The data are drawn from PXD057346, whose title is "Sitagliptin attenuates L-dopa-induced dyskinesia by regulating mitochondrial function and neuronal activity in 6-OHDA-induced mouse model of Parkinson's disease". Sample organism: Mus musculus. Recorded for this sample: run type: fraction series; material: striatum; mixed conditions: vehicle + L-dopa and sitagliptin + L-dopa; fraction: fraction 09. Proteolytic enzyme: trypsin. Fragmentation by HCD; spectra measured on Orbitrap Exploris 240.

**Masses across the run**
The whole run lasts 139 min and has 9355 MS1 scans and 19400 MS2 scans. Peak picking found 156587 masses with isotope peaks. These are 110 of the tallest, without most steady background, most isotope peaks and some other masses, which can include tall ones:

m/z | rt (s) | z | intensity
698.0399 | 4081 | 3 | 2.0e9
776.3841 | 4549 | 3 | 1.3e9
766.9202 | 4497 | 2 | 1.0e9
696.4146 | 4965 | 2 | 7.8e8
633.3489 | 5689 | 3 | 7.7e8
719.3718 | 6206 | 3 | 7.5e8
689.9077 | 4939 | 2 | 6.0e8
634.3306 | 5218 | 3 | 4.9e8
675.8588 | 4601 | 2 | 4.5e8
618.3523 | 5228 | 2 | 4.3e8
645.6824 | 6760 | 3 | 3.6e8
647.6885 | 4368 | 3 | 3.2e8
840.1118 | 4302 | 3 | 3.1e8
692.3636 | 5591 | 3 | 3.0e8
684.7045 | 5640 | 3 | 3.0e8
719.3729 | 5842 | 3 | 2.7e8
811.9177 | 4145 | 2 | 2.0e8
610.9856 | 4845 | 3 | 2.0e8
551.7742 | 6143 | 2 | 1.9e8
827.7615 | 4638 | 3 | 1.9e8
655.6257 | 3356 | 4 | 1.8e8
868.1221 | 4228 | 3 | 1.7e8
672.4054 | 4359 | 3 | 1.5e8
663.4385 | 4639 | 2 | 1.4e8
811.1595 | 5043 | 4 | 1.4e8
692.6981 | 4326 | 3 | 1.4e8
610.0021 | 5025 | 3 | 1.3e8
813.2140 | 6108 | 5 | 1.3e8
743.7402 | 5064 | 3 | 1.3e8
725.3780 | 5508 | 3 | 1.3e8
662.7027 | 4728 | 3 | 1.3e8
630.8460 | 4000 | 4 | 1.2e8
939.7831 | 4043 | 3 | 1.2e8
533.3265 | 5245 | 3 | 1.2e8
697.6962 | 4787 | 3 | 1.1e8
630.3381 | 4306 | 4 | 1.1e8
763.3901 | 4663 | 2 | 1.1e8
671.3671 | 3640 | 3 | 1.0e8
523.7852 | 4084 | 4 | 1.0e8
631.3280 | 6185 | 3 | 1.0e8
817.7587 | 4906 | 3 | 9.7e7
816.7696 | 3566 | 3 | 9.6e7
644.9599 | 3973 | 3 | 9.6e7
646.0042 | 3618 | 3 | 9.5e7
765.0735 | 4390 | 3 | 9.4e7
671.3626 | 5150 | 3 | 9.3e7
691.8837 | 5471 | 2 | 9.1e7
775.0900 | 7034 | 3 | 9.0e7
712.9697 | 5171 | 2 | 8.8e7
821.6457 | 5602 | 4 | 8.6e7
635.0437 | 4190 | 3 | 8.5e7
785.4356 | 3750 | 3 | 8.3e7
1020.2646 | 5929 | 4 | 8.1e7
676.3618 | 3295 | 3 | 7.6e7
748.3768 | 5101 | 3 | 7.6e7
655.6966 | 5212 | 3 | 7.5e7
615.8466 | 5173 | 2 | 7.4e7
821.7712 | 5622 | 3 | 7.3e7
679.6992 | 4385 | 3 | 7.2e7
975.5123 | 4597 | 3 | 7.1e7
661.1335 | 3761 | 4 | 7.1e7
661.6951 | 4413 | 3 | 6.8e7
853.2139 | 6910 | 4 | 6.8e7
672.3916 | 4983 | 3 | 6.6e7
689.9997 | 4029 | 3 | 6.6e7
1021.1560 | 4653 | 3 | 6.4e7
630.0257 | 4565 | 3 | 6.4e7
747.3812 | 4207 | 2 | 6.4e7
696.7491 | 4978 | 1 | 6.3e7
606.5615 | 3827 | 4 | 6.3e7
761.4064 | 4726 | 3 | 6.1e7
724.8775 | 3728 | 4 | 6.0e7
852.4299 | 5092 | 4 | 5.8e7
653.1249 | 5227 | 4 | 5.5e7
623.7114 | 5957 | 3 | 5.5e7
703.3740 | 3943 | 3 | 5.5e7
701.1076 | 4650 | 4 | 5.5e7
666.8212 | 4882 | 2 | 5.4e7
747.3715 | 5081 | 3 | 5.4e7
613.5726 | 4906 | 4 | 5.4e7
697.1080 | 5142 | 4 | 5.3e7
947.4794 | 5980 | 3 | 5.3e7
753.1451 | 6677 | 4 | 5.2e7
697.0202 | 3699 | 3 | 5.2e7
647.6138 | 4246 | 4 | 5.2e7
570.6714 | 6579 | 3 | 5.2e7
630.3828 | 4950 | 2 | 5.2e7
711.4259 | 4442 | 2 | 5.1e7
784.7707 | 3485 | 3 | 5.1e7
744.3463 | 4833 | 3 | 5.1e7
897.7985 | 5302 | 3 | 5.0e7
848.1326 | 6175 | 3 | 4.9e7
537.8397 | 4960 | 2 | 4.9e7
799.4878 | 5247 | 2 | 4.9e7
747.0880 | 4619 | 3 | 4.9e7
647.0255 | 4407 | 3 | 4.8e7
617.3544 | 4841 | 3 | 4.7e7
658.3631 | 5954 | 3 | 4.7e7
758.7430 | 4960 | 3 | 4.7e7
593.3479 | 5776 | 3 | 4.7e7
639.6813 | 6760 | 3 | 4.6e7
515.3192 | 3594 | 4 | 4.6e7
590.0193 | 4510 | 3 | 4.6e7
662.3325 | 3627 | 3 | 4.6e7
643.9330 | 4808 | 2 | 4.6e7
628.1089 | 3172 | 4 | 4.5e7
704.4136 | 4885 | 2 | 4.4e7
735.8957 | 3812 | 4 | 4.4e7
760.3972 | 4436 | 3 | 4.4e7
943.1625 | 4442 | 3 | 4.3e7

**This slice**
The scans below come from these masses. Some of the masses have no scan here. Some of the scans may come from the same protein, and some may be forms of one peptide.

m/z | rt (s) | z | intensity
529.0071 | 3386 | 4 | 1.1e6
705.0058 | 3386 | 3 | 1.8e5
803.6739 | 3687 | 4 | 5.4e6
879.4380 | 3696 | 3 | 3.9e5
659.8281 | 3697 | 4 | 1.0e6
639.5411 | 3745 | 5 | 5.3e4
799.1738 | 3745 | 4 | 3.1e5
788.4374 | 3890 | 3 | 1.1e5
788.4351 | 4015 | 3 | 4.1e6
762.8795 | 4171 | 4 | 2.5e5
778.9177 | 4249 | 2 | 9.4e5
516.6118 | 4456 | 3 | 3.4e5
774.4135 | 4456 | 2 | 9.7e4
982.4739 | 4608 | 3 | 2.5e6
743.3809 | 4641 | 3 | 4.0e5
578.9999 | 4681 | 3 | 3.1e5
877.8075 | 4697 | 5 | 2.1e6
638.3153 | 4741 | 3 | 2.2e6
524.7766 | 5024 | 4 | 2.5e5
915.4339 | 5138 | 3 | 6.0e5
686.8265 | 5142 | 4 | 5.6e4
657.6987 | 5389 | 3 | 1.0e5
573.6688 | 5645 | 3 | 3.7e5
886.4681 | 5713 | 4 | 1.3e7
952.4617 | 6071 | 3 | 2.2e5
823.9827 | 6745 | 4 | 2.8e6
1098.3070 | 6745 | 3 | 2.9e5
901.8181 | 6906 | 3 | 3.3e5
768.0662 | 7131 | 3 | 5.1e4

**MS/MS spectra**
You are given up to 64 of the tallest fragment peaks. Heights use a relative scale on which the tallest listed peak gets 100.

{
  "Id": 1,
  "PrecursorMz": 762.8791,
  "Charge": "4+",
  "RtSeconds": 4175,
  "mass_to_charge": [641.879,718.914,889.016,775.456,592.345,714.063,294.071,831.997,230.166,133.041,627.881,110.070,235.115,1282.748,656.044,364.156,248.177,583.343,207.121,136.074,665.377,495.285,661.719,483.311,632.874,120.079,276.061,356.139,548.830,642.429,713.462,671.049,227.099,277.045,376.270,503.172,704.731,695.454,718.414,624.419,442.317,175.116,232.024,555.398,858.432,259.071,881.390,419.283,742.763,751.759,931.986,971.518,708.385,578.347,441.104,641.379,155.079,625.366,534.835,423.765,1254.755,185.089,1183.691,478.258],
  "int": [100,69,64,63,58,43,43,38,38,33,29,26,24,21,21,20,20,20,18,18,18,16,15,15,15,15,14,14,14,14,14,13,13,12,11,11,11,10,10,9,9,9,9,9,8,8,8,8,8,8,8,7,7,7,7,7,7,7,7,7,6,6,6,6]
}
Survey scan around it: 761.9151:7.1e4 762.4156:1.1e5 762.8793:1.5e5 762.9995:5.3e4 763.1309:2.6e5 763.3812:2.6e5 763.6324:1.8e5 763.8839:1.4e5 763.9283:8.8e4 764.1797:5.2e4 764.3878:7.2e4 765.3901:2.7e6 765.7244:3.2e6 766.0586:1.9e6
Best candidate: (tmt)-HK(tmt)LQMSVPGILNPHEIPEEM(ox)C(cam)D (0.99)
Fragment matches:
  110.07 imm. H
  133.04 imm. C(cam)
  155.08 int PG
  207.12 int PH-CO
  227.10 int PE
  230.17 cleaved tag
  235.12 int PH
  276.06 y2-H2O+
  294.07 y2+
  356.14 int PEE
  364.16 int PHE
  419.28 b3++
  441.10 y3+
  483.31 b4++
  495.29 int PGILN
  503.17 int PEEM(ox)
  548.83 b5++
  583.34 b6-H2O++
  592.35 b6++
  625.37 b13+++
  632.87 b7-H2O++
  641.88 b7++
  671.05 b14+++
  714.06 b15+++
  718.91 b9++
  751.76 b16+++
  775.46 b10++
  832.00 b11++
  889.02 b12++
  1183.69 b6+
  1254.76 a7+
  1282.75 b7+

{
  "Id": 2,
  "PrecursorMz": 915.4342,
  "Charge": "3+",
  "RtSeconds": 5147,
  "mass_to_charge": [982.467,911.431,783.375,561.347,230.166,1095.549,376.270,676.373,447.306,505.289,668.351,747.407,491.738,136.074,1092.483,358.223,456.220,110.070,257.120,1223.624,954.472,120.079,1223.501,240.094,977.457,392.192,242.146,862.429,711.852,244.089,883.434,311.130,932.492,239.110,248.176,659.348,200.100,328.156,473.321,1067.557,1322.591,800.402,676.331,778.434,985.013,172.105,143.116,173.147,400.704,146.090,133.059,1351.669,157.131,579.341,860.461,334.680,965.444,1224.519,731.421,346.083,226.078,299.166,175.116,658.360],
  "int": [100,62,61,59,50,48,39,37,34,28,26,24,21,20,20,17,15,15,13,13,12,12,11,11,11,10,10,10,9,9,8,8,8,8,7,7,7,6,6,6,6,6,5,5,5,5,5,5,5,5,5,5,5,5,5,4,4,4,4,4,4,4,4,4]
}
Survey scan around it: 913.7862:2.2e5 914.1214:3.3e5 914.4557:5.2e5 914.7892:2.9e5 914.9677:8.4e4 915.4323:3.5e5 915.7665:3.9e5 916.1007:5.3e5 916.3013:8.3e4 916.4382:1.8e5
Best candidate: (tmt)-QFYDQALQQAVMDDDAN(deam)NAK(tmt) (0.98)
Fragment matches:
  120.08 imm. F
  136.07 imm. Y
  172.11 int QA-CO
  200.10 int QA
  230.17 cleaved tag
  242.15 int LQ
  244.09 int DQ
  257.12 int QQ
  299.17 int QAV
  328.16 int QQA
  346.08 int DDD
  358.22 b1+
  376.27 y1+
  447.31 y2+
  505.29 b2+
  561.35 y3+
  658.36 y4-H2O+
  659.35 y4-NH3+
  668.35 b3+
  676.37 y4+
  747.41 y5+
  783.38 b4+
  862.43 y6+
  883.43 a5+
  911.43 b5+
  954.47 a6+
  965.44 b6-NH3+
  977.46 y7+
  982.47 b6+
  1067.56 a7+
  1092.48 y8+
  1095.55 b7+
  1322.59 y10+
  1351.67 b9+

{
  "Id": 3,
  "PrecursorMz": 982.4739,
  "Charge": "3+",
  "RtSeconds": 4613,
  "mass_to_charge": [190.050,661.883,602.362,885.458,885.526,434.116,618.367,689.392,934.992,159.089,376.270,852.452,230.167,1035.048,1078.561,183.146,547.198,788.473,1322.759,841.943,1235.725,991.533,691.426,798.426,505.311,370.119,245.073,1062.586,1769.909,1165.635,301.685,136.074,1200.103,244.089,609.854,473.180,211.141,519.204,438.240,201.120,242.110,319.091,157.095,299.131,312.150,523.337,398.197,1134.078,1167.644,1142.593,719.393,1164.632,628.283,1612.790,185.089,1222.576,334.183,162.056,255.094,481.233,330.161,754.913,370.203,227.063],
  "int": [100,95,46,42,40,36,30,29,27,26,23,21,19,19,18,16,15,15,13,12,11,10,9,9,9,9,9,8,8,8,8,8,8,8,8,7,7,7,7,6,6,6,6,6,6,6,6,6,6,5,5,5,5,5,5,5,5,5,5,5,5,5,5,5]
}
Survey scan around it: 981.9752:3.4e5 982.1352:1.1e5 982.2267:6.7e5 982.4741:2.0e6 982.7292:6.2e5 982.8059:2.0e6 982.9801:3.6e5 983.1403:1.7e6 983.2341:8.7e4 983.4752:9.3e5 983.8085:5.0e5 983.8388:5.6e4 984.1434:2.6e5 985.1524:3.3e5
Best candidate: (ac)-M(ox)EDIDQSSLVSSSADSPPRPPPAFK(tmt) (0.99)
Fragment matches:
  157.10 int SP-CO
  162.06 a1+
  185.09 int SP
  190.05 b1+
  201.12 int SL
  227.06 int ED-H2O
  230.17 cleaved tag
  244.09 int DQ
  245.07 int ED
  255.09 b2-CH4SO+
  319.09 b2+
  370.12 b3-CH4SO+
  376.27 y1+
  434.12 b3+
  438.24 int SPPR
  473.18 int EDID
  519.20 a4+
  523.34 y2+
  547.20 b4+
  609.85 y9-NH3++
  618.37 y9++
  661.88 y10++
  691.43 y4+
  719.39 y11++
  754.91 y12++
  788.47 y5+
  798.43 y13++
  841.94 y14++
  885.46 y15++
  885.53 y6+
  934.99 y16++
  991.53 y17++
  1035.05 y18++
  1078.56 y19++
  1134.08 y20-NH3++
  1142.59 y20++
  1200.10 y21++
  1235.73 y9+
  1322.76 y10+
  1769.91 y15+

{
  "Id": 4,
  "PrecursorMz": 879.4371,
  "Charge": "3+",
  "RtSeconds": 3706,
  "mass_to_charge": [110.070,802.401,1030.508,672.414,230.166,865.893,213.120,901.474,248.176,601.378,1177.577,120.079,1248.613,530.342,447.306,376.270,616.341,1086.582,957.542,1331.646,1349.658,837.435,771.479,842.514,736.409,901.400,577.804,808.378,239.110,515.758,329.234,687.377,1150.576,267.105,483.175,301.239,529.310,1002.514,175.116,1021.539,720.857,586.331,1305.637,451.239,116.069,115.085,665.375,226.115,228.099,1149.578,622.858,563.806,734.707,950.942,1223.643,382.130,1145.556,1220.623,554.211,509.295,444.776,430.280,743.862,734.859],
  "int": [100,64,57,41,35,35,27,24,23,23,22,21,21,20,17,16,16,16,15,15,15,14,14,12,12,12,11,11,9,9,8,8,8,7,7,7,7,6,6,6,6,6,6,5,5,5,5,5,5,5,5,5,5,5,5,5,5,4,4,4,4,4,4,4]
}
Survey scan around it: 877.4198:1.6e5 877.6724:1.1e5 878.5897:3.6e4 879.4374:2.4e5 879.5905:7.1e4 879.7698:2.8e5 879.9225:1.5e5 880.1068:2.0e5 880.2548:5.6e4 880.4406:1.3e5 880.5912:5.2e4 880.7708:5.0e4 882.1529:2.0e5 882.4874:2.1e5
Best candidate: (tmt)-VTGEADVEFATHEDAVAAM(ox)AK(tmt) (0.85) or anything else (0.15)
Fragment matches:
  110.07 imm. H
  120.08 imm. F
  230.17 cleaved tag
  239.11 int TH
  267.11 int HE
  301.24 a1+
  329.23 b1+
  376.27 y1+
  382.13 int HED
  430.28 b2+
  447.31 y2+
  483.18 int THED
  530.34 y3-CH4SO+
  601.38 y4-CH4SO+
  616.34 b4+
  665.38 y4+
  672.41 y5-CH4SO+
  687.38 b5+
  734.86 b12-H2O++
  736.41 y5+
  743.86 b12++
  771.48 y6-CH4SO+
  802.40 b6+
  808.38 b13++
  842.51 y7-CH4SO+
  865.89 b14++
  901.47 b7+
  950.94 b16++
  957.54 y8-CH4SO+
  1002.51 a8+
  1021.54 y8+
  1030.51 b8+
  1086.58 y9-CH4SO+
  1149.58 a9+
  1150.58 y9+
  1177.58 b9+
  1220.62 a10+
  1223.64 y10-CH4SO+
  1248.61 b10+
  1331.65 b11-H2O+
  1349.66 b11+

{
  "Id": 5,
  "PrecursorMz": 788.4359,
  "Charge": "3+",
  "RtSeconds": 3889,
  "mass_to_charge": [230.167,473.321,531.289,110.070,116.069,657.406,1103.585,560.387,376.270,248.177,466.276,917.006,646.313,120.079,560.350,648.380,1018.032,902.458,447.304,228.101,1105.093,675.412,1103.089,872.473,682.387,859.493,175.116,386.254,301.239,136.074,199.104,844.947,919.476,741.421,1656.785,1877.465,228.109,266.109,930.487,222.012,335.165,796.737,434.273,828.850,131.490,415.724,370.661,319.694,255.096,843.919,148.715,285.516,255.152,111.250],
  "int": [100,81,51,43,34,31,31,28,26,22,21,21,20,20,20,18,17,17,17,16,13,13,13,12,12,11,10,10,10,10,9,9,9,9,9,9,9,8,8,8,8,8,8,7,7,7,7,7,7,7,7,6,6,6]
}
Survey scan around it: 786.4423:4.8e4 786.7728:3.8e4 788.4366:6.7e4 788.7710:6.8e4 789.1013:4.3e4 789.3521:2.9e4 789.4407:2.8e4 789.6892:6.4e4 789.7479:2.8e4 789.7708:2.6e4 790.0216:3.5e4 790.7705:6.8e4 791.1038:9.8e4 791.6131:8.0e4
Best candidate: (tmt)-VSN(deam)DIIQSK(tmt)EDDIK(tmt)A (0.99)
Fragment matches:
  230.17 cleaved tag
  301.24 a1+
  447.30 y2+
  531.29 b3+
  560.39 y3+
  646.31 b4+
  657.41 y4-H2O+
  675.41 y4+
  682.39 y8++
  844.95 b11++
  859.49 y11++
  872.47 b6+
  902.46 b12++
  917.01 y12++
  919.48 y6+
  1018.03 y14++

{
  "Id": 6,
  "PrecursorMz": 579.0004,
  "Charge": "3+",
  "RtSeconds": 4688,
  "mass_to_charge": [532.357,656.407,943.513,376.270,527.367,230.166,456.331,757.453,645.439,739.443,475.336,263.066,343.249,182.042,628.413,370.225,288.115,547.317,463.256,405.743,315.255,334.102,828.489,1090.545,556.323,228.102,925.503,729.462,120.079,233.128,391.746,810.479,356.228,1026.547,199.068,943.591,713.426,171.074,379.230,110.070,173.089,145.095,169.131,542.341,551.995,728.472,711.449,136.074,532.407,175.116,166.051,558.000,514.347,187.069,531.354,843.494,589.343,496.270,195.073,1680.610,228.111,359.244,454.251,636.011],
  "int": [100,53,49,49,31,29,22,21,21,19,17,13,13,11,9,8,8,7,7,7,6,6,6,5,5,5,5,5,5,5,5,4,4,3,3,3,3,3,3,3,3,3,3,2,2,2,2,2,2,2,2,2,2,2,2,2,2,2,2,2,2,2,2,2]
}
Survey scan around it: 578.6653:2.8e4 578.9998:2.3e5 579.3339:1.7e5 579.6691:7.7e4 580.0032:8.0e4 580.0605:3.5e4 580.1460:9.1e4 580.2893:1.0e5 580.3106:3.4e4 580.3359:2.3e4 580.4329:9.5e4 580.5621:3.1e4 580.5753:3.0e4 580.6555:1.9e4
Best candidate: (tmt)-LLAETADM(ox)IGVK(tmt) (0.99)
Fragment matches:
  145.10 int TA-CO
  173.09 int TA
  187.07 int AD
  230.17 cleaved tag
  263.07 int DM(ox)
  288.12 int TAD
  315.26 a1+
  334.10 int ADM(ox)
  343.25 b1+
  359.24 y1-NH3+
  376.27 y1+
  454.25 y6++
  456.33 b2+
  475.34 y2+
  514.35 y3-H2O+
  527.37 b3+
  532.36 y3+
  628.41 y4-NH3+
  645.44 y4+
  656.41 b4+
  728.47 y5-CH4SO+
  729.46 a5+
  739.44 b5-H2O+
  757.45 b5+
  810.48 b6-H2O+
  828.49 b6+
  843.49 y6-CH4SO+
  925.50 b7-H2O+
  943.51 b7+
  1026.55 b8-CH4SO+
  1090.55 b8+

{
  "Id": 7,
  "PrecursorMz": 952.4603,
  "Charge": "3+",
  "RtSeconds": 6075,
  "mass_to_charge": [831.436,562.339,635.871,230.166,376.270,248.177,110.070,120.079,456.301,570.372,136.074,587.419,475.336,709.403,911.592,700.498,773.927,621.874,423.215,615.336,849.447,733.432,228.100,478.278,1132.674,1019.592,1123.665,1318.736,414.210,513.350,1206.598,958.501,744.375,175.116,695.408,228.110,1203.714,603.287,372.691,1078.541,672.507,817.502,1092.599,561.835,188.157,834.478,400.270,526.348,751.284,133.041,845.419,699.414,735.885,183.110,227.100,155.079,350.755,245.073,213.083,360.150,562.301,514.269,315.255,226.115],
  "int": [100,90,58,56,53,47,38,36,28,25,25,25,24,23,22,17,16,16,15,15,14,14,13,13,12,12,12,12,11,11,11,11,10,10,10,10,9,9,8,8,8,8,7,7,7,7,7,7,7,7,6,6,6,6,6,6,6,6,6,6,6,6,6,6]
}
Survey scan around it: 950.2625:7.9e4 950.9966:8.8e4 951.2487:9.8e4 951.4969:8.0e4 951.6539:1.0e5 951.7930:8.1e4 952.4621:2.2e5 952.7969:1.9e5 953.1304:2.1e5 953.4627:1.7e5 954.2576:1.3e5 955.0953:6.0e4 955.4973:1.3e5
Best candidate: (tmt)-TFHETLN(deam)C(cam)C(cam)GSN(deam)ALTTLTTTILR (0.85) or (tmt)-TFHETLNC(cam)C(cam)GSN(deam)ALTTLTTTILR as its M+1 isotope (0.05)
Deamidation and a 13C precursor both add about 1 Da.
Fragment matches under the best match:
  110.07 imm. H
  120.08 imm. F
  133.04 imm. C(cam)
  175.12 y1+
  230.17 cleaved tag
  372.69 b4++
  414.21 b5-H2O++
  423.22 b5++
  478.28 b2+
  615.34 b3+
  744.38 b4+
  817.50 y7+
  845.42 b5+
  958.50 b6+
  1019.59 y9+
  1132.67 y10+
  1203.71 y11+
  1318.74 y12+

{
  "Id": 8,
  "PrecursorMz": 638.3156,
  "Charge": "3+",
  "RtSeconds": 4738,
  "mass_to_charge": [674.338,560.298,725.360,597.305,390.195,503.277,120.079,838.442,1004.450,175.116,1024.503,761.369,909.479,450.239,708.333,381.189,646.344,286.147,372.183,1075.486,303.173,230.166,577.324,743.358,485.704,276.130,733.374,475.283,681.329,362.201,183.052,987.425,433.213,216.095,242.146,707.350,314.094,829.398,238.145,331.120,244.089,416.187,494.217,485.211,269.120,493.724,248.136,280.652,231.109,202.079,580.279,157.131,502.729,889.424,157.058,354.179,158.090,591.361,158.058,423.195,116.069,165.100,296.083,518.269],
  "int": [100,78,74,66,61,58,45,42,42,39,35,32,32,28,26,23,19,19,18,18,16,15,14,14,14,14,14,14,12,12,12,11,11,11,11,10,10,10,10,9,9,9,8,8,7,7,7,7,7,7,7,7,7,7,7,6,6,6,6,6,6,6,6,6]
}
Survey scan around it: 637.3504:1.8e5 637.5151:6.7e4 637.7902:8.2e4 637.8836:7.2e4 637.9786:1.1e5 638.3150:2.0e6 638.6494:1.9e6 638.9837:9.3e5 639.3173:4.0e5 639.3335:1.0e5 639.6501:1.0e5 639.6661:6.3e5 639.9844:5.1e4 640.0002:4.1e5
Best candidate: (tmt)-C(cam)LGNSQDALQFFQR (0.99)
Fragment matches:
  120.08 imm. F
  158.09 y1-NH3+
  175.12 y1+
  202.08 int NS
  216.10 int SQ
  230.17 cleaved tag
  242.15 int LQ
  244.09 int QD
  248.14 int QF-CO
  276.13 int QF
  286.15 y2-NH3+
  303.17 y2+
  331.12 int SQD
  362.20 a1+
  372.18 int LGNS
  390.20 b1+
  423.20 int QFF
  433.21 y3-NH3+
  450.24 y3+
  475.28 a2+
  503.28 b2+
  560.30 b3+
  580.28 y4-NH3+
  597.31 y4+
  646.34 a4+
  674.34 b4+
  708.33 y5-NH3+
  725.36 y5+
  733.37 a5+
  743.36 b5-H2O+
  761.37 b5+
  838.44 y6+
  889.42 b6+
  909.48 y7+
  987.43 b7-NH3+
  1004.45 b7+
  1024.50 y8+
  1075.49 b8+

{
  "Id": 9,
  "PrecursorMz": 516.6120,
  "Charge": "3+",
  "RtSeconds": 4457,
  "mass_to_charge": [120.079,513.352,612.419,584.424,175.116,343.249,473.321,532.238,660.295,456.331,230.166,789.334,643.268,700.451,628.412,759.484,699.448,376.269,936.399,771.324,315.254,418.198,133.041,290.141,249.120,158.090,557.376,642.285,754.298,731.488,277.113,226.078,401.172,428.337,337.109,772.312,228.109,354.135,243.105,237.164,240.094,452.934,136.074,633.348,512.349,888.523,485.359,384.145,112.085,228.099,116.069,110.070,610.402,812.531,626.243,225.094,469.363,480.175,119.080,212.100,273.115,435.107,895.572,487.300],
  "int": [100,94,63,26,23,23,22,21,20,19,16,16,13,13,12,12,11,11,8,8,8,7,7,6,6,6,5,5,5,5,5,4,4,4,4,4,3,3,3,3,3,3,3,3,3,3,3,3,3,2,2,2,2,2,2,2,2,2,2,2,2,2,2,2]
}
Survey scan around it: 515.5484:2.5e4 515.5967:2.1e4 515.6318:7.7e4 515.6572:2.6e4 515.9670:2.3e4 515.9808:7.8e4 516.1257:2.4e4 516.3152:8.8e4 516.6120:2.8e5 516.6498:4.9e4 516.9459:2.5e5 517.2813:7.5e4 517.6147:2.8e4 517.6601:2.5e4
Best candidate: (tmt)-LLGVFEQNQDR (0.99)
Fragment matches:
  112.09 imm. R-NH3
  120.08 imm. F
  158.09 y1-NH3+
  175.12 y1+
  230.17 cleaved tag
  243.11 int QN
  249.12 int FE-CO
  273.12 y2-NH3+
  277.11 int FE
  290.14 y2+
  315.25 a1+
  343.25 b1+
  401.17 y3-NH3+
  418.20 y3+
  428.34 a2+
  456.33 b2+
  485.36 a3+
  513.35 b3+
  532.24 y4+
  584.42 a4+
  612.42 b4+
  642.29 y5-H2O+
  643.27 y5-NH3+
  660.30 y5+
  731.49 a5+
  759.48 b5+
  771.32 y6-H2O+
  772.31 y6-NH3+
  789.33 y6+
  888.52 b6+
  936.40 y7+

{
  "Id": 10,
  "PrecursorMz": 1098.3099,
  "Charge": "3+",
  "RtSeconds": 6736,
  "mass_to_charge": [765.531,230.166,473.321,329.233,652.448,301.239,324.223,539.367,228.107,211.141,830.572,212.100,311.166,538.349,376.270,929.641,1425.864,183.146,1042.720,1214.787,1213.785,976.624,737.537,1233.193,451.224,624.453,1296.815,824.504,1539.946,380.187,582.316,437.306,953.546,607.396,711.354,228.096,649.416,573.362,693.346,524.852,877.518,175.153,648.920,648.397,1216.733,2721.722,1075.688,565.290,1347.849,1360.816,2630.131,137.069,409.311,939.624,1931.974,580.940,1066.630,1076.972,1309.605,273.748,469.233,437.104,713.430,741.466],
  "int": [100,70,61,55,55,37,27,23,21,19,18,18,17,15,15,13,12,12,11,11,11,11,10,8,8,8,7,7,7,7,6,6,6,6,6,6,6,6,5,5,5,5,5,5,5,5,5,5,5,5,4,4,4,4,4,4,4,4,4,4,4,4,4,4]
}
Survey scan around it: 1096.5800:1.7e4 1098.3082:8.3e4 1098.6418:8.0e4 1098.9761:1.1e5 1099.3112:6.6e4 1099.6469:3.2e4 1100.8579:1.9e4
Best candidate: (tmt)-VPLLLPNVSALESQIEM(ox)GNIVK(tmt)PK(tmt) (0.99)
Fragment matches:
  183.15 int PL-CO
  211.14 int PL
  212.10 int PN
  230.17 cleaved tag
  301.24 a1+
  311.17 int PNV
  324.22 int PLL
  329.23 b1+
  376.27 y1+
  437.31 int PLLL
  469.23 int PNVSA
  473.32 y2+
  539.37 b3+
  582.32 int PNVSAL
  607.40 y7++
  624.45 a4+
  648.40 int PLLLPN
  652.45 b4+
  737.54 a5+
  765.53 b5+
  830.57 y3+
  929.64 y4+
  976.62 b7+
  1042.72 y5+
  1075.69 b8+
  1076.97 parent-CH4SO+++
  1213.79 y7+
  1214.79 y7+ isotope
  1216.73 b10-NH3+
  1296.82 y8-CH4SO+
  1360.82 y8+
  1425.86 y9-CH4SO+

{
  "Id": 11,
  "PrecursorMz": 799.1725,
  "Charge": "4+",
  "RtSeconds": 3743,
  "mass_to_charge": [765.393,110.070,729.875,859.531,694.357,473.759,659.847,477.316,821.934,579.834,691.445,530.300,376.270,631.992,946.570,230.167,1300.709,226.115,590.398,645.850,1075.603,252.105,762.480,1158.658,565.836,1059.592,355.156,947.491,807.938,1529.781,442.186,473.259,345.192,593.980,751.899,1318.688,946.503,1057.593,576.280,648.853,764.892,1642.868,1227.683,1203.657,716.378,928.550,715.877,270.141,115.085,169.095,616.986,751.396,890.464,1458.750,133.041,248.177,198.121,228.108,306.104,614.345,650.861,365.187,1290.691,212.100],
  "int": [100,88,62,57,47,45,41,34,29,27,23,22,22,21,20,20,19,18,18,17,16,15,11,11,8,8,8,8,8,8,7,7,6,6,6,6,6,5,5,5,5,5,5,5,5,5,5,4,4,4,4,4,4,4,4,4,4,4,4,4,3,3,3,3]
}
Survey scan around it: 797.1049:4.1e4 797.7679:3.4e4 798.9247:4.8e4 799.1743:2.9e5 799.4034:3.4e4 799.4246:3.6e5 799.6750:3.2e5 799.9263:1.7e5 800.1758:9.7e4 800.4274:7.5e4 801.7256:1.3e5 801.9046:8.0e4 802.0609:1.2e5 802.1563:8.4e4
Best candidate: (tmt)-DK(tmt)EDLVC(cam)S(-h2o)AALHNPQESPATLTK(tmt) (0.90)
Fragment matches:
  110.07 imm. H
  133.04 imm. C(cam)
  169.10 int PA
  198.12 int PQ-CO
  212.10 int NP
  226.12 int PQ
  230.17 cleaved tag
  252.11 int HN
  270.14 int PAT
  345.19 b1+
  355.16 int PQE
  365.19 int LHN
  376.27 y1+
  442.19 int PQES
  473.76 b4++
  477.32 y2+
  530.30 b5++
  579.83 b6++
  590.40 y3+
  593.98 b12+++
  631.99 b13+++
  650.86 y10++
  659.85 b7++
  691.45 y4+
  694.36 b8++
  729.88 b9++
  762.48 y5+
  765.39 b10++
  821.93 b11++
  859.53 y6+
  890.46 b12++
  928.55 y7-H2O+
  946.50 b4+
  946.57 y7+
  947.49 b13++
  1057.59 y8-H2O+
  1059.59 b5+
  1075.60 y8+
  1158.66 b6+
  1203.66 y9+
  1290.69 a7+
  1300.71 y10+
  1318.69 b7+
  1458.75 b9+
  1529.78 b10+
  1642.87 b11+

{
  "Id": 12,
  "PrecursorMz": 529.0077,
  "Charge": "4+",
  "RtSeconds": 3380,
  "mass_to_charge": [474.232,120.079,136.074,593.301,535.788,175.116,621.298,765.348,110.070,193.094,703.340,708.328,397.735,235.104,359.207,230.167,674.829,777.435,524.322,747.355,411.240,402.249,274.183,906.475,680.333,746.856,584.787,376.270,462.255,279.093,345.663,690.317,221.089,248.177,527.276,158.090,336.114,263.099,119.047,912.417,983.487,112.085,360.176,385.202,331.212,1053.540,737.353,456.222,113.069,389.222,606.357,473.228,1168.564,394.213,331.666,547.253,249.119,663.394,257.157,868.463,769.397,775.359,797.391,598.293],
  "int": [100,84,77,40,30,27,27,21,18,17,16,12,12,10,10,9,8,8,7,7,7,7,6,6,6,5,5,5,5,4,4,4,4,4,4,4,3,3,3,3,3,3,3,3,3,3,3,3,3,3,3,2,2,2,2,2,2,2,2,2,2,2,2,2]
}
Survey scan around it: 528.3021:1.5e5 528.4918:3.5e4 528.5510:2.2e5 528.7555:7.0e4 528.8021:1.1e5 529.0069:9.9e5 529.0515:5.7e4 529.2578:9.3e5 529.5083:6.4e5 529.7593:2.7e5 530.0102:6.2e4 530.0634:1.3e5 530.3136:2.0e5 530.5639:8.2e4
Best candidate: (tmt)-EDFSGYDFENRLHVR (0.99)
Fragment matches:
  110.07 imm. H
  112.09 imm. R-NH3
  120.08 imm. F
  136.07 imm. Y
  158.09 y1-NH3+
  175.12 y1+
  193.09 int GY-CO
  221.09 int GY
  230.17 cleaved tag
  235.10 int FS
  257.16 y2-NH3+
  263.10 int DF
  274.18 y2+
  279.09 int YD
  331.21 a1+
  336.11 int GYD
  359.21 b1+
  389.22 y6-NH3++
  394.21 y3-NH3+
  397.74 y6++
  411.24 y3+
  456.22 b2-H2O+
  462.26 y7++
  474.23 b2+
  524.32 y4+
  527.28 y8-NH3++
  535.79 y8++
  547.25 int FENR
  584.79 y9-NH3++
  593.30 y9++
  621.30 b3+
  663.39 y5-NH3+
  674.83 y10++
  680.33 a4+
  690.32 b4-H2O+
  703.34 y11++
  708.33 b4+
  737.35 a5+
  746.86 y12++
  747.36 y12++ isotope
  765.35 b5+
  777.44 y6-NH3+
  906.48 y7-NH3+
  1053.54 y8-NH3+
  1168.56 y9-NH3+

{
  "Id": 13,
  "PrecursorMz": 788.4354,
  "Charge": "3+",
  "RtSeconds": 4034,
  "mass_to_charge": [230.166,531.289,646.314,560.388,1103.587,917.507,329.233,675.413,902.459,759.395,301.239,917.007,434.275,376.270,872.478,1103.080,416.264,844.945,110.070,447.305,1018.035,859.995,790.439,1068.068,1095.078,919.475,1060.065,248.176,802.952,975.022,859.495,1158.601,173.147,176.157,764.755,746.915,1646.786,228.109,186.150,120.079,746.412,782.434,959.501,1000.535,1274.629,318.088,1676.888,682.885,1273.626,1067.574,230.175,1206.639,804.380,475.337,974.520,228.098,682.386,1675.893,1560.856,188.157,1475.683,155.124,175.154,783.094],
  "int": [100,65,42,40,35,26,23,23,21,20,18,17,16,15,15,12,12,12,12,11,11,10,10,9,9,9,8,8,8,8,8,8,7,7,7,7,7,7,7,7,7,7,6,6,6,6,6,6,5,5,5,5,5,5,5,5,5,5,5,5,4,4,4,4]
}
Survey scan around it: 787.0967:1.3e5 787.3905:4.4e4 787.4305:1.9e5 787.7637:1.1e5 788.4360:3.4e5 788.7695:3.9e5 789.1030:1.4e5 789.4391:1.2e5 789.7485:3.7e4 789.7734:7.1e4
Same precursor as scan 5, but 2 min later. Shared peaks include scan 5's y2+, y3+, y4+, y6+, y8++, y11++, y12++ and y14++.
Best candidate: (tmt)-VSN(deam)DIIQSK(tmt)EDDIK(tmt)A (0.99)
Fragment matches:
  230.17 cleaved tag
  301.24 a1+
  318.09 int SN(deam)D
  329.23 b1+
  416.26 b2+
  447.31 y2+
  531.29 b3+
  560.39 y3+
  646.31 b4+
  675.41 y4+
  682.39 y8++
  682.89 y8++ isotope
  746.41 y9++
  746.92 y9++ isotope
  759.40 b5+
  782.43 parent-H2O+++
  790.44 y5+
  802.95 y10++
  844.95 b11++
  859.50 y11++
  860.00 y11++ isotope
  872.48 b6+
  902.46 b12++
  917.01 y12++
  917.51 y12++ isotope
  919.48 y6+
  974.52 y13++
  975.02 y13++ isotope
  1000.54 b7+
  1018.04 y14++

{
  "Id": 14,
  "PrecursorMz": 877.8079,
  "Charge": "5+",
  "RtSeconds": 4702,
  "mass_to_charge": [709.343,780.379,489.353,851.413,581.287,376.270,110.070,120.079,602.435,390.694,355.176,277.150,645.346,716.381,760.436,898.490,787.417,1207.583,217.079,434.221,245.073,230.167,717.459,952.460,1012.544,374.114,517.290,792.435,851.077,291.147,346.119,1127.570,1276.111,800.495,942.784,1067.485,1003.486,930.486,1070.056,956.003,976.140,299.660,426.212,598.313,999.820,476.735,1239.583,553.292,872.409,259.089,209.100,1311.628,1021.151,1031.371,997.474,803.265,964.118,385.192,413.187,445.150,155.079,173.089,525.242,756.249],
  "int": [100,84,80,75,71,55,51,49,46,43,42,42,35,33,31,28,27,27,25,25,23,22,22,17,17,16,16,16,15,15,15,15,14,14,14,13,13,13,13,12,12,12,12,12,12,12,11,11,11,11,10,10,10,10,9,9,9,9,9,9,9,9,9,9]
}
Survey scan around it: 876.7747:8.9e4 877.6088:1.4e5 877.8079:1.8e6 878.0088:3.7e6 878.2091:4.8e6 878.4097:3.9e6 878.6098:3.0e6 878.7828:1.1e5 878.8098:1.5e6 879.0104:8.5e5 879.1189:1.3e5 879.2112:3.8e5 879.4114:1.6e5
Best candidate: (tmt)-M(ox)GFQAATDEEAVGFAHC(cam)DDLDFEHRQGLQM(ox)DILK(tmt) (0.90)
Fragment matches:
  110.07 imm. H
  120.08 imm. F
  155.08 int AT-H2O
  173.09 int AT
  209.10 int AH
  217.08 int TD
  230.17 cleaved tag
  245.07 int DE
  259.09 int EE
  346.12 int TDE
  374.11 int DEE
  376.27 y1+
  413.19 int GFAH
  434.22 b2+
  445.15 int DEEA
  489.35 y2+
  517.29 b3-CH4SO+
  553.29 a3+
  581.29 b3+
  602.44 y3+
  645.35 b4-CH4SO+
  709.34 b4+
  716.38 b5-CH4SO+
  717.46 y4+
  760.44 y11-CH4SO++
  780.38 b5+
  787.42 b6-CH4SO+
  792.44 y11++
  800.50 y5-CH4SO+
  851.41 b6+
  872.41 y19+++
  898.49 y13-CH4SO++
  930.49 y13++
  952.46 b7+
  964.12 y22+++
  1003.49 b8-CH4SO+
  1067.49 b8+
  1207.58 y18-CH4SO++
  1239.58 y18++

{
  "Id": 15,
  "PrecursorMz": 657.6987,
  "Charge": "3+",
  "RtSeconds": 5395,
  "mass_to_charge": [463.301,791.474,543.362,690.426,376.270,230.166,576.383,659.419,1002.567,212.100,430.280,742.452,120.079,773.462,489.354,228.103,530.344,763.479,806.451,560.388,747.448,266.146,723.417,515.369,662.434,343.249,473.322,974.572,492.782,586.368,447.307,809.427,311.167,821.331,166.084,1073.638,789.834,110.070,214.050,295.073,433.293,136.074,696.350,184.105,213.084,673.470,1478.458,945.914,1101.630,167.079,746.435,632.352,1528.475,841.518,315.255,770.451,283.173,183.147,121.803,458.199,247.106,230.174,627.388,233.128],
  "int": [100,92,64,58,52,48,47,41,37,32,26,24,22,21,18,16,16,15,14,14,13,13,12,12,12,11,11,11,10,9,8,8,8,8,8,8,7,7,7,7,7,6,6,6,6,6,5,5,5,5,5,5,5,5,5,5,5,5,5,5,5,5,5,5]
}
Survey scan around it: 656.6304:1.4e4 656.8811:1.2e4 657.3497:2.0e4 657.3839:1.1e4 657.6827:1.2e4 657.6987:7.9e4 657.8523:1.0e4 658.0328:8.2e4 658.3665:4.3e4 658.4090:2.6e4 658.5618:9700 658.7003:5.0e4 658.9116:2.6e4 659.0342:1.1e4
Best candidate: (tmt)-LSIFTPNVM(ox)M(ox)ISK(tmt) (0.99)
Fragment matches:
  120.08 imm. F
  184.11 int PN-CO
  212.10 int PN
  230.17 cleaved tag
  247.11 int VM(ox)
  295.07 int M(ox)M(ox)
  311.17 int PNV
  315.26 a1+
  343.25 b1+
  376.27 y1+
  430.28 b2+
  458.20 int PNVM(ox)
  463.30 y2+
  515.37 a3+
  543.36 b3+
  576.38 y3+
  659.42 y4-CH4SO+
  662.43 a4+
  690.43 b4+
  723.42 y4+
  763.48 a5+
  773.46 b5-H2O+
  791.47 b5+
  806.45 y5-CH4SO+
  974.57 a7+
  1002.57 b7+
  1073.64 a8+
  1101.63 b8+

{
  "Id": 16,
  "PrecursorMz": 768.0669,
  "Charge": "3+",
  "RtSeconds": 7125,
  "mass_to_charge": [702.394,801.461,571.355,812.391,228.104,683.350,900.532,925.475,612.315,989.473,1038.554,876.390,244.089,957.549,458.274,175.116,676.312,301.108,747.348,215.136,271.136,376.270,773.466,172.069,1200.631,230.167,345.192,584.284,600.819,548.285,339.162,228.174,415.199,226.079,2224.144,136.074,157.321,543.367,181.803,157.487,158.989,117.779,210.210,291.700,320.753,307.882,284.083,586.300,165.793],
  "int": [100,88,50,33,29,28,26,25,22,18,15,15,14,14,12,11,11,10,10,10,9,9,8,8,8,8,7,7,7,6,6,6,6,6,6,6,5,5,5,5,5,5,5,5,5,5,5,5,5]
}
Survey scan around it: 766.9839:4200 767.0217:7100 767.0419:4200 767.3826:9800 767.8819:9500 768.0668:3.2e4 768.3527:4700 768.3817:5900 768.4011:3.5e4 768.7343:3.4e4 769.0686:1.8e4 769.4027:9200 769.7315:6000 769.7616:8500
Best candidate: (tmt)-DILMVVGNEIIEAPM(ox)AWR (0.99)
Fragment matches:
  172.07 int GN
  175.12 y1+
  226.08 int NE-H2O
  230.17 cleaved tag
  244.09 int NE
  271.14 int VGN
  301.11 int GNE
  345.19 b1+
  415.20 y3-NH3+
  458.27 b2+
  543.37 a3+
  571.36 b3+
  612.32 y5-CH4SO+
  676.31 y5+
  683.35 y6-CH4SO+
  702.39 b4+
  747.35 y6+
  773.47 a5+
  801.46 b5+
  812.39 y7-CH4SO+
  876.39 y7+
  900.53 b6+
  925.48 y8-CH4SO+
  957.55 b7+
  989.47 y8+
  1038.55 y9-CH4SO+
  1200.63 b9+

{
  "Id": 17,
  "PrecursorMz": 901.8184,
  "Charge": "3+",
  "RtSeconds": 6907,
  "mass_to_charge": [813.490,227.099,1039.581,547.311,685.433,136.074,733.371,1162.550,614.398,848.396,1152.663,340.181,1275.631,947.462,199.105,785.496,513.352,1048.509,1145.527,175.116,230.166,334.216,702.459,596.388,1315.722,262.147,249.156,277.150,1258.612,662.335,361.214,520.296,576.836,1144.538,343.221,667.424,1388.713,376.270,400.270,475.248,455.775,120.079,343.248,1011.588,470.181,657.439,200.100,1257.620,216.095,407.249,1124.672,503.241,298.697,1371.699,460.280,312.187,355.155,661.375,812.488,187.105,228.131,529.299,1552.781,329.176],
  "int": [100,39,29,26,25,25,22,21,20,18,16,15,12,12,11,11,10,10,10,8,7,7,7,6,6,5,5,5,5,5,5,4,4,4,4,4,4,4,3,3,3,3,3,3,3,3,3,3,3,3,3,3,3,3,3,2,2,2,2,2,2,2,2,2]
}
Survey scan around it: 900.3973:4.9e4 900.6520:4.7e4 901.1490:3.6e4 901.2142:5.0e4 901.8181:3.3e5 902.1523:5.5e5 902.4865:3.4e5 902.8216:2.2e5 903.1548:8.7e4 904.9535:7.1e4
Best candidate: (tmt)-LGLTAQPELYLLNTVDADSVVSR (0.99)
Fragment matches:
  136.07 imm. Y
  175.12 y1+
  187.11 int SV
  199.11 int PE-CO
  200.10 int AQ
  216.10 int NT
  227.10 int PE
  228.13 int LN
  230.17 cleaved tag
  249.16 int LY-CO
  262.15 y2+
  277.15 int LY
  329.18 int LNT
  340.18 int PEL
  343.25 b1+
  355.16 int QPE
  361.21 y3+
  400.27 b2+
  460.28 y4+
  503.24 int PELY
  513.35 b3+
  529.30 y5-H2O+
  547.31 y5+
  596.39 b4-H2O+
  614.40 b4+
  657.44 a5+
  662.34 y6+
  667.42 b5-H2O+
  685.43 b5+
  733.37 y7+
  785.50 a6+
  813.49 b6+
  848.40 y8+
  947.46 y9+
  1011.59 a8+
  1039.58 b8+
  1048.51 y10+
  1124.67 a9+
  1144.54 y11-H2O+
  1145.53 y11-NH3+
  1152.66 b9+
  1162.55 y11+
  1257.62 y12-H2O+
  1258.61 y12-NH3+
  1275.63 y12+
  1315.72 b10+
  1371.70 y13-NH3+
  1388.71 y13+

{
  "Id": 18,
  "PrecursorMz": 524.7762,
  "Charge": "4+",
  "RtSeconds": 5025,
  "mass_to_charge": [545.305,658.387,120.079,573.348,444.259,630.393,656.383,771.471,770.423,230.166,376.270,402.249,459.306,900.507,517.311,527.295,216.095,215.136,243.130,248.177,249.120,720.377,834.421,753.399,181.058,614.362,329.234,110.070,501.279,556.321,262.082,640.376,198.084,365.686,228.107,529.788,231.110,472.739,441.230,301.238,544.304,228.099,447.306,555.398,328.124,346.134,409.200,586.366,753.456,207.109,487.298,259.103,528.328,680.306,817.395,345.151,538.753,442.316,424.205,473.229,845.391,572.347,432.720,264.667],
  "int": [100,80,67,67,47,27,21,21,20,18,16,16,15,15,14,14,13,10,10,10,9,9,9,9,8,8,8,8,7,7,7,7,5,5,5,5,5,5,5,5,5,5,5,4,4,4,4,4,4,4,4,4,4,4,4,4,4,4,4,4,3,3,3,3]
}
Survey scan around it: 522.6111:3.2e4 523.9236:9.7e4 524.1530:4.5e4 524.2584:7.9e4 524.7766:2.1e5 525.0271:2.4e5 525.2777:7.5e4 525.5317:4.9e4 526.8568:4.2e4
Best candidate: (tmt)-VDTILEFSQNM(ox)NT(-h2o)K(tmt) (0.90)
Fragment matches:
  120.08 imm. F
  198.08 int NT(-h2o)
  215.14 int TI
  216.10 int SQ
  230.17 cleaved tag
  243.13 int LE
  262.08 int NM(ox)
  301.24 a1+
  329.23 b1+
  376.27 y1+
  409.20 y5-NH3++
  444.26 b2+
  459.31 y2+
  472.74 y6-H2O++
  473.23 y6-NH3++
  517.31 a3+
  527.30 b3-H2O+
  545.31 b3+
  556.32 y3-NH3+
  573.35 y3+
  630.39 a4+
  640.38 b4-H2O+
  656.38 y4-CH4SO+
  658.39 b4+
  720.38 y4+
  753.46 b5-H2O+
  770.42 y5-CH4SO+
  771.47 b5+
  817.40 y5-NH3+
  834.42 y5+
  900.51 b6+

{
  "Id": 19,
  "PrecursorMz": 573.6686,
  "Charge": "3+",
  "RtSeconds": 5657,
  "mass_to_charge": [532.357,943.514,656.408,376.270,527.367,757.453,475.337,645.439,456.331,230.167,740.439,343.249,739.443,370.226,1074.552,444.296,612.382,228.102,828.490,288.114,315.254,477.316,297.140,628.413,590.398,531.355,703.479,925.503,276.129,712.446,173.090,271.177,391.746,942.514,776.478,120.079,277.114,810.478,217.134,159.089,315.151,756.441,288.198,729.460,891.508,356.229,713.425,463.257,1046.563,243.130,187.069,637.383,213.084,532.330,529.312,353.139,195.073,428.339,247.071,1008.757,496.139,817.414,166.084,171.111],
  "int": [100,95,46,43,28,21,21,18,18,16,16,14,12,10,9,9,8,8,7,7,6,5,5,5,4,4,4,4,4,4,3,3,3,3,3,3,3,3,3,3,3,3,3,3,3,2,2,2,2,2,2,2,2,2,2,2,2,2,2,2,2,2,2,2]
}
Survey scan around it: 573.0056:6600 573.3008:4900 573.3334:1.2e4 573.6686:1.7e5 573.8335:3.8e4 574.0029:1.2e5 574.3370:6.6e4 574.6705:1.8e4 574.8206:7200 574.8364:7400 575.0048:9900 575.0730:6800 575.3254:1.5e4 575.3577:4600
Against scan 6, the neutral mass is about 16.00 Da lighter. Recurring here: that scan's b4+, b5+, b6+, b7+, y1+, y2+, y3+ and y4+. Shifted by that mass: scan 6's b8+ to 1074.55.
Best candidate: (tmt)-LLAETADMIGVK(tmt) (0.99)
Fragment matches:
  171.11 int IG
  173.09 int TA
  187.07 int AD
  230.17 cleaved tag
  247.07 int DM
  288.11 int TAD
  315.25 a1+
  343.25 b1+
  376.27 y1+
  428.34 a2+
  456.33 b2+
  475.34 y2+
  527.37 b3+
  532.36 y3+
  628.41 y4-NH3+
  645.44 y4+
  656.41 b4+
  729.46 a5+
  739.44 b5-H2O+
  757.45 b5+
  776.48 y5+
  810.48 b6-H2O+
  828.49 b6+
  891.51 y6+
  925.50 b7-H2O+
  943.51 b7+
  1046.56 y8-NH3+
  1074.55 b8+

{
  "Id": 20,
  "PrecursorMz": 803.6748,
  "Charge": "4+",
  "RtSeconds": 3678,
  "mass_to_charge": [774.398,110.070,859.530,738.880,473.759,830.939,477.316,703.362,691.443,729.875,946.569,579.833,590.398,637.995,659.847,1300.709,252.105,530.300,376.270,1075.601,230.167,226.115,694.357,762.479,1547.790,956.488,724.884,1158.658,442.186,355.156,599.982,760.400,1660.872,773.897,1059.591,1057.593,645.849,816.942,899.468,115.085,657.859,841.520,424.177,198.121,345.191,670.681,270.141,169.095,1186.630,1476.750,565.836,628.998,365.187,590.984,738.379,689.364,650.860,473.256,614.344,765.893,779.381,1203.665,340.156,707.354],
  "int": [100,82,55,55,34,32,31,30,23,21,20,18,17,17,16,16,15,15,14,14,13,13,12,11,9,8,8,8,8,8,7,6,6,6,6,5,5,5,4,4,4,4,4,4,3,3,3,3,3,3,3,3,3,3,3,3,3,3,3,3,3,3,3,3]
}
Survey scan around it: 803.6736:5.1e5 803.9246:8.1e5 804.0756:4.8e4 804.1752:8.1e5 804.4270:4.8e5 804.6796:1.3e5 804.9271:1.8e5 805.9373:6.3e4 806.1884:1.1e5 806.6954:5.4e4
Against scan 11, this peptide measures about 18.01 Da heavier. The peaks in common include scan 11's y4+, y5+, y6+, y7+, y8+, y9+, y10+ and y10++. Shifted by that mass, divided by the ion's charge: scan 11's b8++ to 703.36, b9+ to 1476.75, b9++ to 738.88, b10+ to 1547.79, b10++ to 774.40.
Best candidate: (tmt)-DK(tmt)EDLVC(cam)SAALHNPQESPATLTK(tmt) (0.99)
Fragment matches:
  110.07 imm. H
  169.10 int PA
  198.12 int PQ-CO
  226.12 int PQ
  230.17 cleaved tag
  252.11 int HN
  270.14 int PAT
  340.16 int NPQ
  345.19 b1+
  355.16 int PQE
  365.19 int LHN
  376.27 y1+
  442.19 int PQES
  473.76 b4++
  477.32 y2+
  530.30 b5++
  579.83 b6++
  590.40 y3+
  599.98 b12+++
  638.00 b13+++
  650.86 y10++
  659.85 b7++
  691.44 y4+
  694.36 b8-H2O++
  703.36 b8++
  729.88 b9-H2O++
  738.88 b9++
  762.48 y5+
  774.40 b10++
  830.94 b11++
  841.52 y6-H2O+
  859.53 y6+
  899.47 b12++
  946.57 y7+
  956.49 b13++
  1057.59 y8-H2O+
  1059.59 b5+
  1075.60 y8+
  1158.66 b6+
  1186.63 y9-NH3+
  1203.67 y9+
  1300.71 y10+
  1476.75 b9+
  1547.79 b10+
  1660.87 b11+

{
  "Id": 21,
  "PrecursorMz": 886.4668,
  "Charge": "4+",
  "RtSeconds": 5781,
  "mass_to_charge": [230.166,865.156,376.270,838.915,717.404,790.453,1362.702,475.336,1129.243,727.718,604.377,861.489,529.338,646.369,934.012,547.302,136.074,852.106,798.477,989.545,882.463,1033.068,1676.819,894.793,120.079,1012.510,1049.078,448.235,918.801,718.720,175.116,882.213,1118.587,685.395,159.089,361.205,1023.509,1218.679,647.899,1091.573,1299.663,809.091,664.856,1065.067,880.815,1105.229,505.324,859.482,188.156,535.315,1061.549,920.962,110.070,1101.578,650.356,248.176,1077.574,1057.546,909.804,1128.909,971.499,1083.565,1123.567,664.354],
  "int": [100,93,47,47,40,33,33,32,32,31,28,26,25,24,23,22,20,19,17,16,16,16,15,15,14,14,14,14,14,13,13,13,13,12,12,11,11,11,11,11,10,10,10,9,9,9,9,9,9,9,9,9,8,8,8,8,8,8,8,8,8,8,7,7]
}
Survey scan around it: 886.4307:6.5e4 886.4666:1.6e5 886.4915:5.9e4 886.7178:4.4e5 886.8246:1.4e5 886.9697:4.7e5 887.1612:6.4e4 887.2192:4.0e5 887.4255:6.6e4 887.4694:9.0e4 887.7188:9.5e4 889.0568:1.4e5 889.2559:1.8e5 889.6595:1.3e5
Best candidate: (tmt)-MSVVAPVREEYADFK(tmt)PFEQAWEVK(tmt) (0.99)
Fragment matches:
  120.08 imm. F
  136.07 imm. Y
  159.09 imm. W
  230.17 cleaved tag
  361.21 b1+
  376.27 y1+
  448.24 b2+
  475.34 y2+
  505.32 int FK(tmt)
  535.32 b8++
  547.30 b3+
  604.38 y3+
  646.37 b4+
  664.35 b10++
  664.86 b10++ isotope
  717.40 b5+
  727.72 b15+++
  790.45 y4+
  809.09 b17+++
  838.92 b13++
  852.11 b18+++
  861.49 y5+
  882.21 parent-NH3++++
  882.46 parent-NH3++++ isotope
  894.79 b19+++
  934.01 y11++
  989.55 y6+
  1023.51 b22+++
  1061.55 y23+++
  1118.59 y7+
  1362.70 y9+
  1676.82 b13+

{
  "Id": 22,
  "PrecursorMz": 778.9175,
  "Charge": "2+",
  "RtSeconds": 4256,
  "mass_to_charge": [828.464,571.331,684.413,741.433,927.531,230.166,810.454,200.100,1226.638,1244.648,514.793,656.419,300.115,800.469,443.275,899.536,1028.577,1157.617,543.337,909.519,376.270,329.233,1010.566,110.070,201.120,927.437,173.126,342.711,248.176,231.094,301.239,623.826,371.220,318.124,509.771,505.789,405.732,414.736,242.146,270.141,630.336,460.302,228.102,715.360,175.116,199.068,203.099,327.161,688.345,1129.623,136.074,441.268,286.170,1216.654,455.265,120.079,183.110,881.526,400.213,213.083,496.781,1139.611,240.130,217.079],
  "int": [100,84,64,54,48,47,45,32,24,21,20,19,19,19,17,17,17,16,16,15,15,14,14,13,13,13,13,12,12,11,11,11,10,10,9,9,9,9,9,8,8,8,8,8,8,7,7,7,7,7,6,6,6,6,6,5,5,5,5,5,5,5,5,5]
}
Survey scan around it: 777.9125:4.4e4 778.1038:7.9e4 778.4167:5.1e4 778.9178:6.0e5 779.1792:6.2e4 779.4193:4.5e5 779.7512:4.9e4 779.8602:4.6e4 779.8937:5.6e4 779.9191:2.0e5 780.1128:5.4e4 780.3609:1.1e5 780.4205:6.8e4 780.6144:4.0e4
Best candidate: no confident match

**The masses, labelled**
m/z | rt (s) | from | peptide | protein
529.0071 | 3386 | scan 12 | (tmt)-EDFSGYDFENRLHVR | Ttc39c
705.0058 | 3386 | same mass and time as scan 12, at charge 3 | (tmt)-EDFSGYDFENRLHVR | Ttc39c
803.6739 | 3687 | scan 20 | (tmt)-DK(tmt)EDLVC(cam)SAALHNPQESPATLTK(tmt) | Rtn4
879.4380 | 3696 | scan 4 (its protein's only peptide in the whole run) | (tmt)-VTGEADVEFATHEDAVAAM(ox)AK(tmt) | Hnrnph2 (rests on one peptide)
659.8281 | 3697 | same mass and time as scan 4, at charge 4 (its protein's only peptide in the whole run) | (tmt)-VTGEADVEFATHEDAVAAM(ox)AK(tmt) | Hnrnph2 (rests on one peptide)
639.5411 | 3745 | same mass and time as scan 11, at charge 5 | (tmt)-DK(tmt)EDLVC(cam)S(-h2o)AALHNPQESPATLTK(tmt) | Rtn4
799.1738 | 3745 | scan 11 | (tmt)-DK(tmt)EDLVC(cam)S(-h2o)AALHNPQESPATLTK(tmt) | Rtn4
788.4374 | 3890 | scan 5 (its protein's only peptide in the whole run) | (tmt)-VSN(deam)DIIQSK(tmt)EDDIK(tmt)A | Ncam2 (rests on one peptide)
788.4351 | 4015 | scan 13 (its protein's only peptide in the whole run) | (tmt)-VSN(deam)DIIQSK(tmt)EDDIK(tmt)A | Ncam2 (rests on one peptide)
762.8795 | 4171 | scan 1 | (tmt)-HK(tmt)LQMSVPGILNPHEIPEEM(ox)C(cam)D | Xpo1
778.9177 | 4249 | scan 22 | unlabelled | -
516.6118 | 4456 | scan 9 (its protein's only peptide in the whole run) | (tmt)-LLGVFEQNQDR | Nudt10 (rests on one peptide)
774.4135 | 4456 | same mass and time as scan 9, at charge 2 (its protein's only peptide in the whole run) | (tmt)-LLGVFEQNQDR | Nudt10 (rests on one peptide)
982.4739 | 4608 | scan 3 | (ac)-M(ox)EDIDQSSLVSSSADSPPRPPPAFK(tmt) | Rtn4
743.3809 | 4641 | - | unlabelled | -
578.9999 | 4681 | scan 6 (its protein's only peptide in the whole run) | (tmt)-LLAETADM(ox)IGVK(tmt) | Cabp1 (rests on one peptide)
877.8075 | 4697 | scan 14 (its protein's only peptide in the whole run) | (tmt)-M(ox)GFQAATDEEAVGFAHC(cam)DDLDFEHRQGLQM(ox)DILK(tmt) | Slc32a1 (rests on one peptide)
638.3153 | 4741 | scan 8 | (tmt)-C(cam)LGNSQDALQFFQR | Ttc39c
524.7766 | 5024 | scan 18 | (tmt)-VDTILEFSQNM(ox)NT(-h2o)K(tmt) | Xpo1
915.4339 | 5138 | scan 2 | (tmt)-QFYDQALQQAVMDDDAN(deam)NAK(tmt) | Cd81
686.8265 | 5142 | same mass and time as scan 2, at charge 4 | (tmt)-QFYDQALQQAVMDDDAN(deam)NAK(tmt) | Cd81
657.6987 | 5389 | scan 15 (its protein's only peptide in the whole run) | (tmt)-LSIFTPNVM(ox)M(ox)ISK(tmt) | Dmxl1 (rests on one peptide)
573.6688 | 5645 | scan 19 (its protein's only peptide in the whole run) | (tmt)-LLAETADMIGVK(tmt) | Cabp1 (rests on one peptide)
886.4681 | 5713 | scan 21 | (tmt)-MSVVAPVREEYADFK(tmt)PFEQAWEVK(tmt) | Rtn4
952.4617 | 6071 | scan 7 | (tmt)-TFHETLN(deam)C(cam)C(cam)GSN(deam)ALTTLTTTILR | Cd81
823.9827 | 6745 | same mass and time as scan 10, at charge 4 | (tmt)-VPLLLPNVSALESQIEM(ox)GNIVK(tmt)PK(tmt) | Rtn4
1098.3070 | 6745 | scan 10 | (tmt)-VPLLLPNVSALESQIEM(ox)GNIVK(tmt)PK(tmt) | Rtn4
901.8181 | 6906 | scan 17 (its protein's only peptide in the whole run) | (tmt)-LGLTAQPELYLLNTVDADSVVSR | Slc11a2 (rests on one peptide)
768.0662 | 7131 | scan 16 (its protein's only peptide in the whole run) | (tmt)-DILMVVGNEIIEAPM(ox)AWR | Gatm (rests on one peptide)

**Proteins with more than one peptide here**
- Scans 1 and 18: 2 peptides of Exportin-1 (Xpo1, Q6P5F9). These scans cover residues 63-76 and 1050-1071 of its 1071 residues.
- Scans 2 and 7: 2 peptides of CD81 antigen (Cd81, P35762). These scans cover residues 125-144 and 149-171 of its 236 residues.
- Scans 3, 10, 11, 20 and 21: 4 peptides of Reticulon-4 (Rtn4, Q99P72). These scans cover residues 1-25, 313-335, 357-380 and 918-941 of its 1162 residues.
- Scans 8 and 12: 2 peptides of Tetratricopeptide repeat protein 39C (Ttc39c, Q8VE09). These scans cover residues 494-507 and 552-566 of its 580 residues.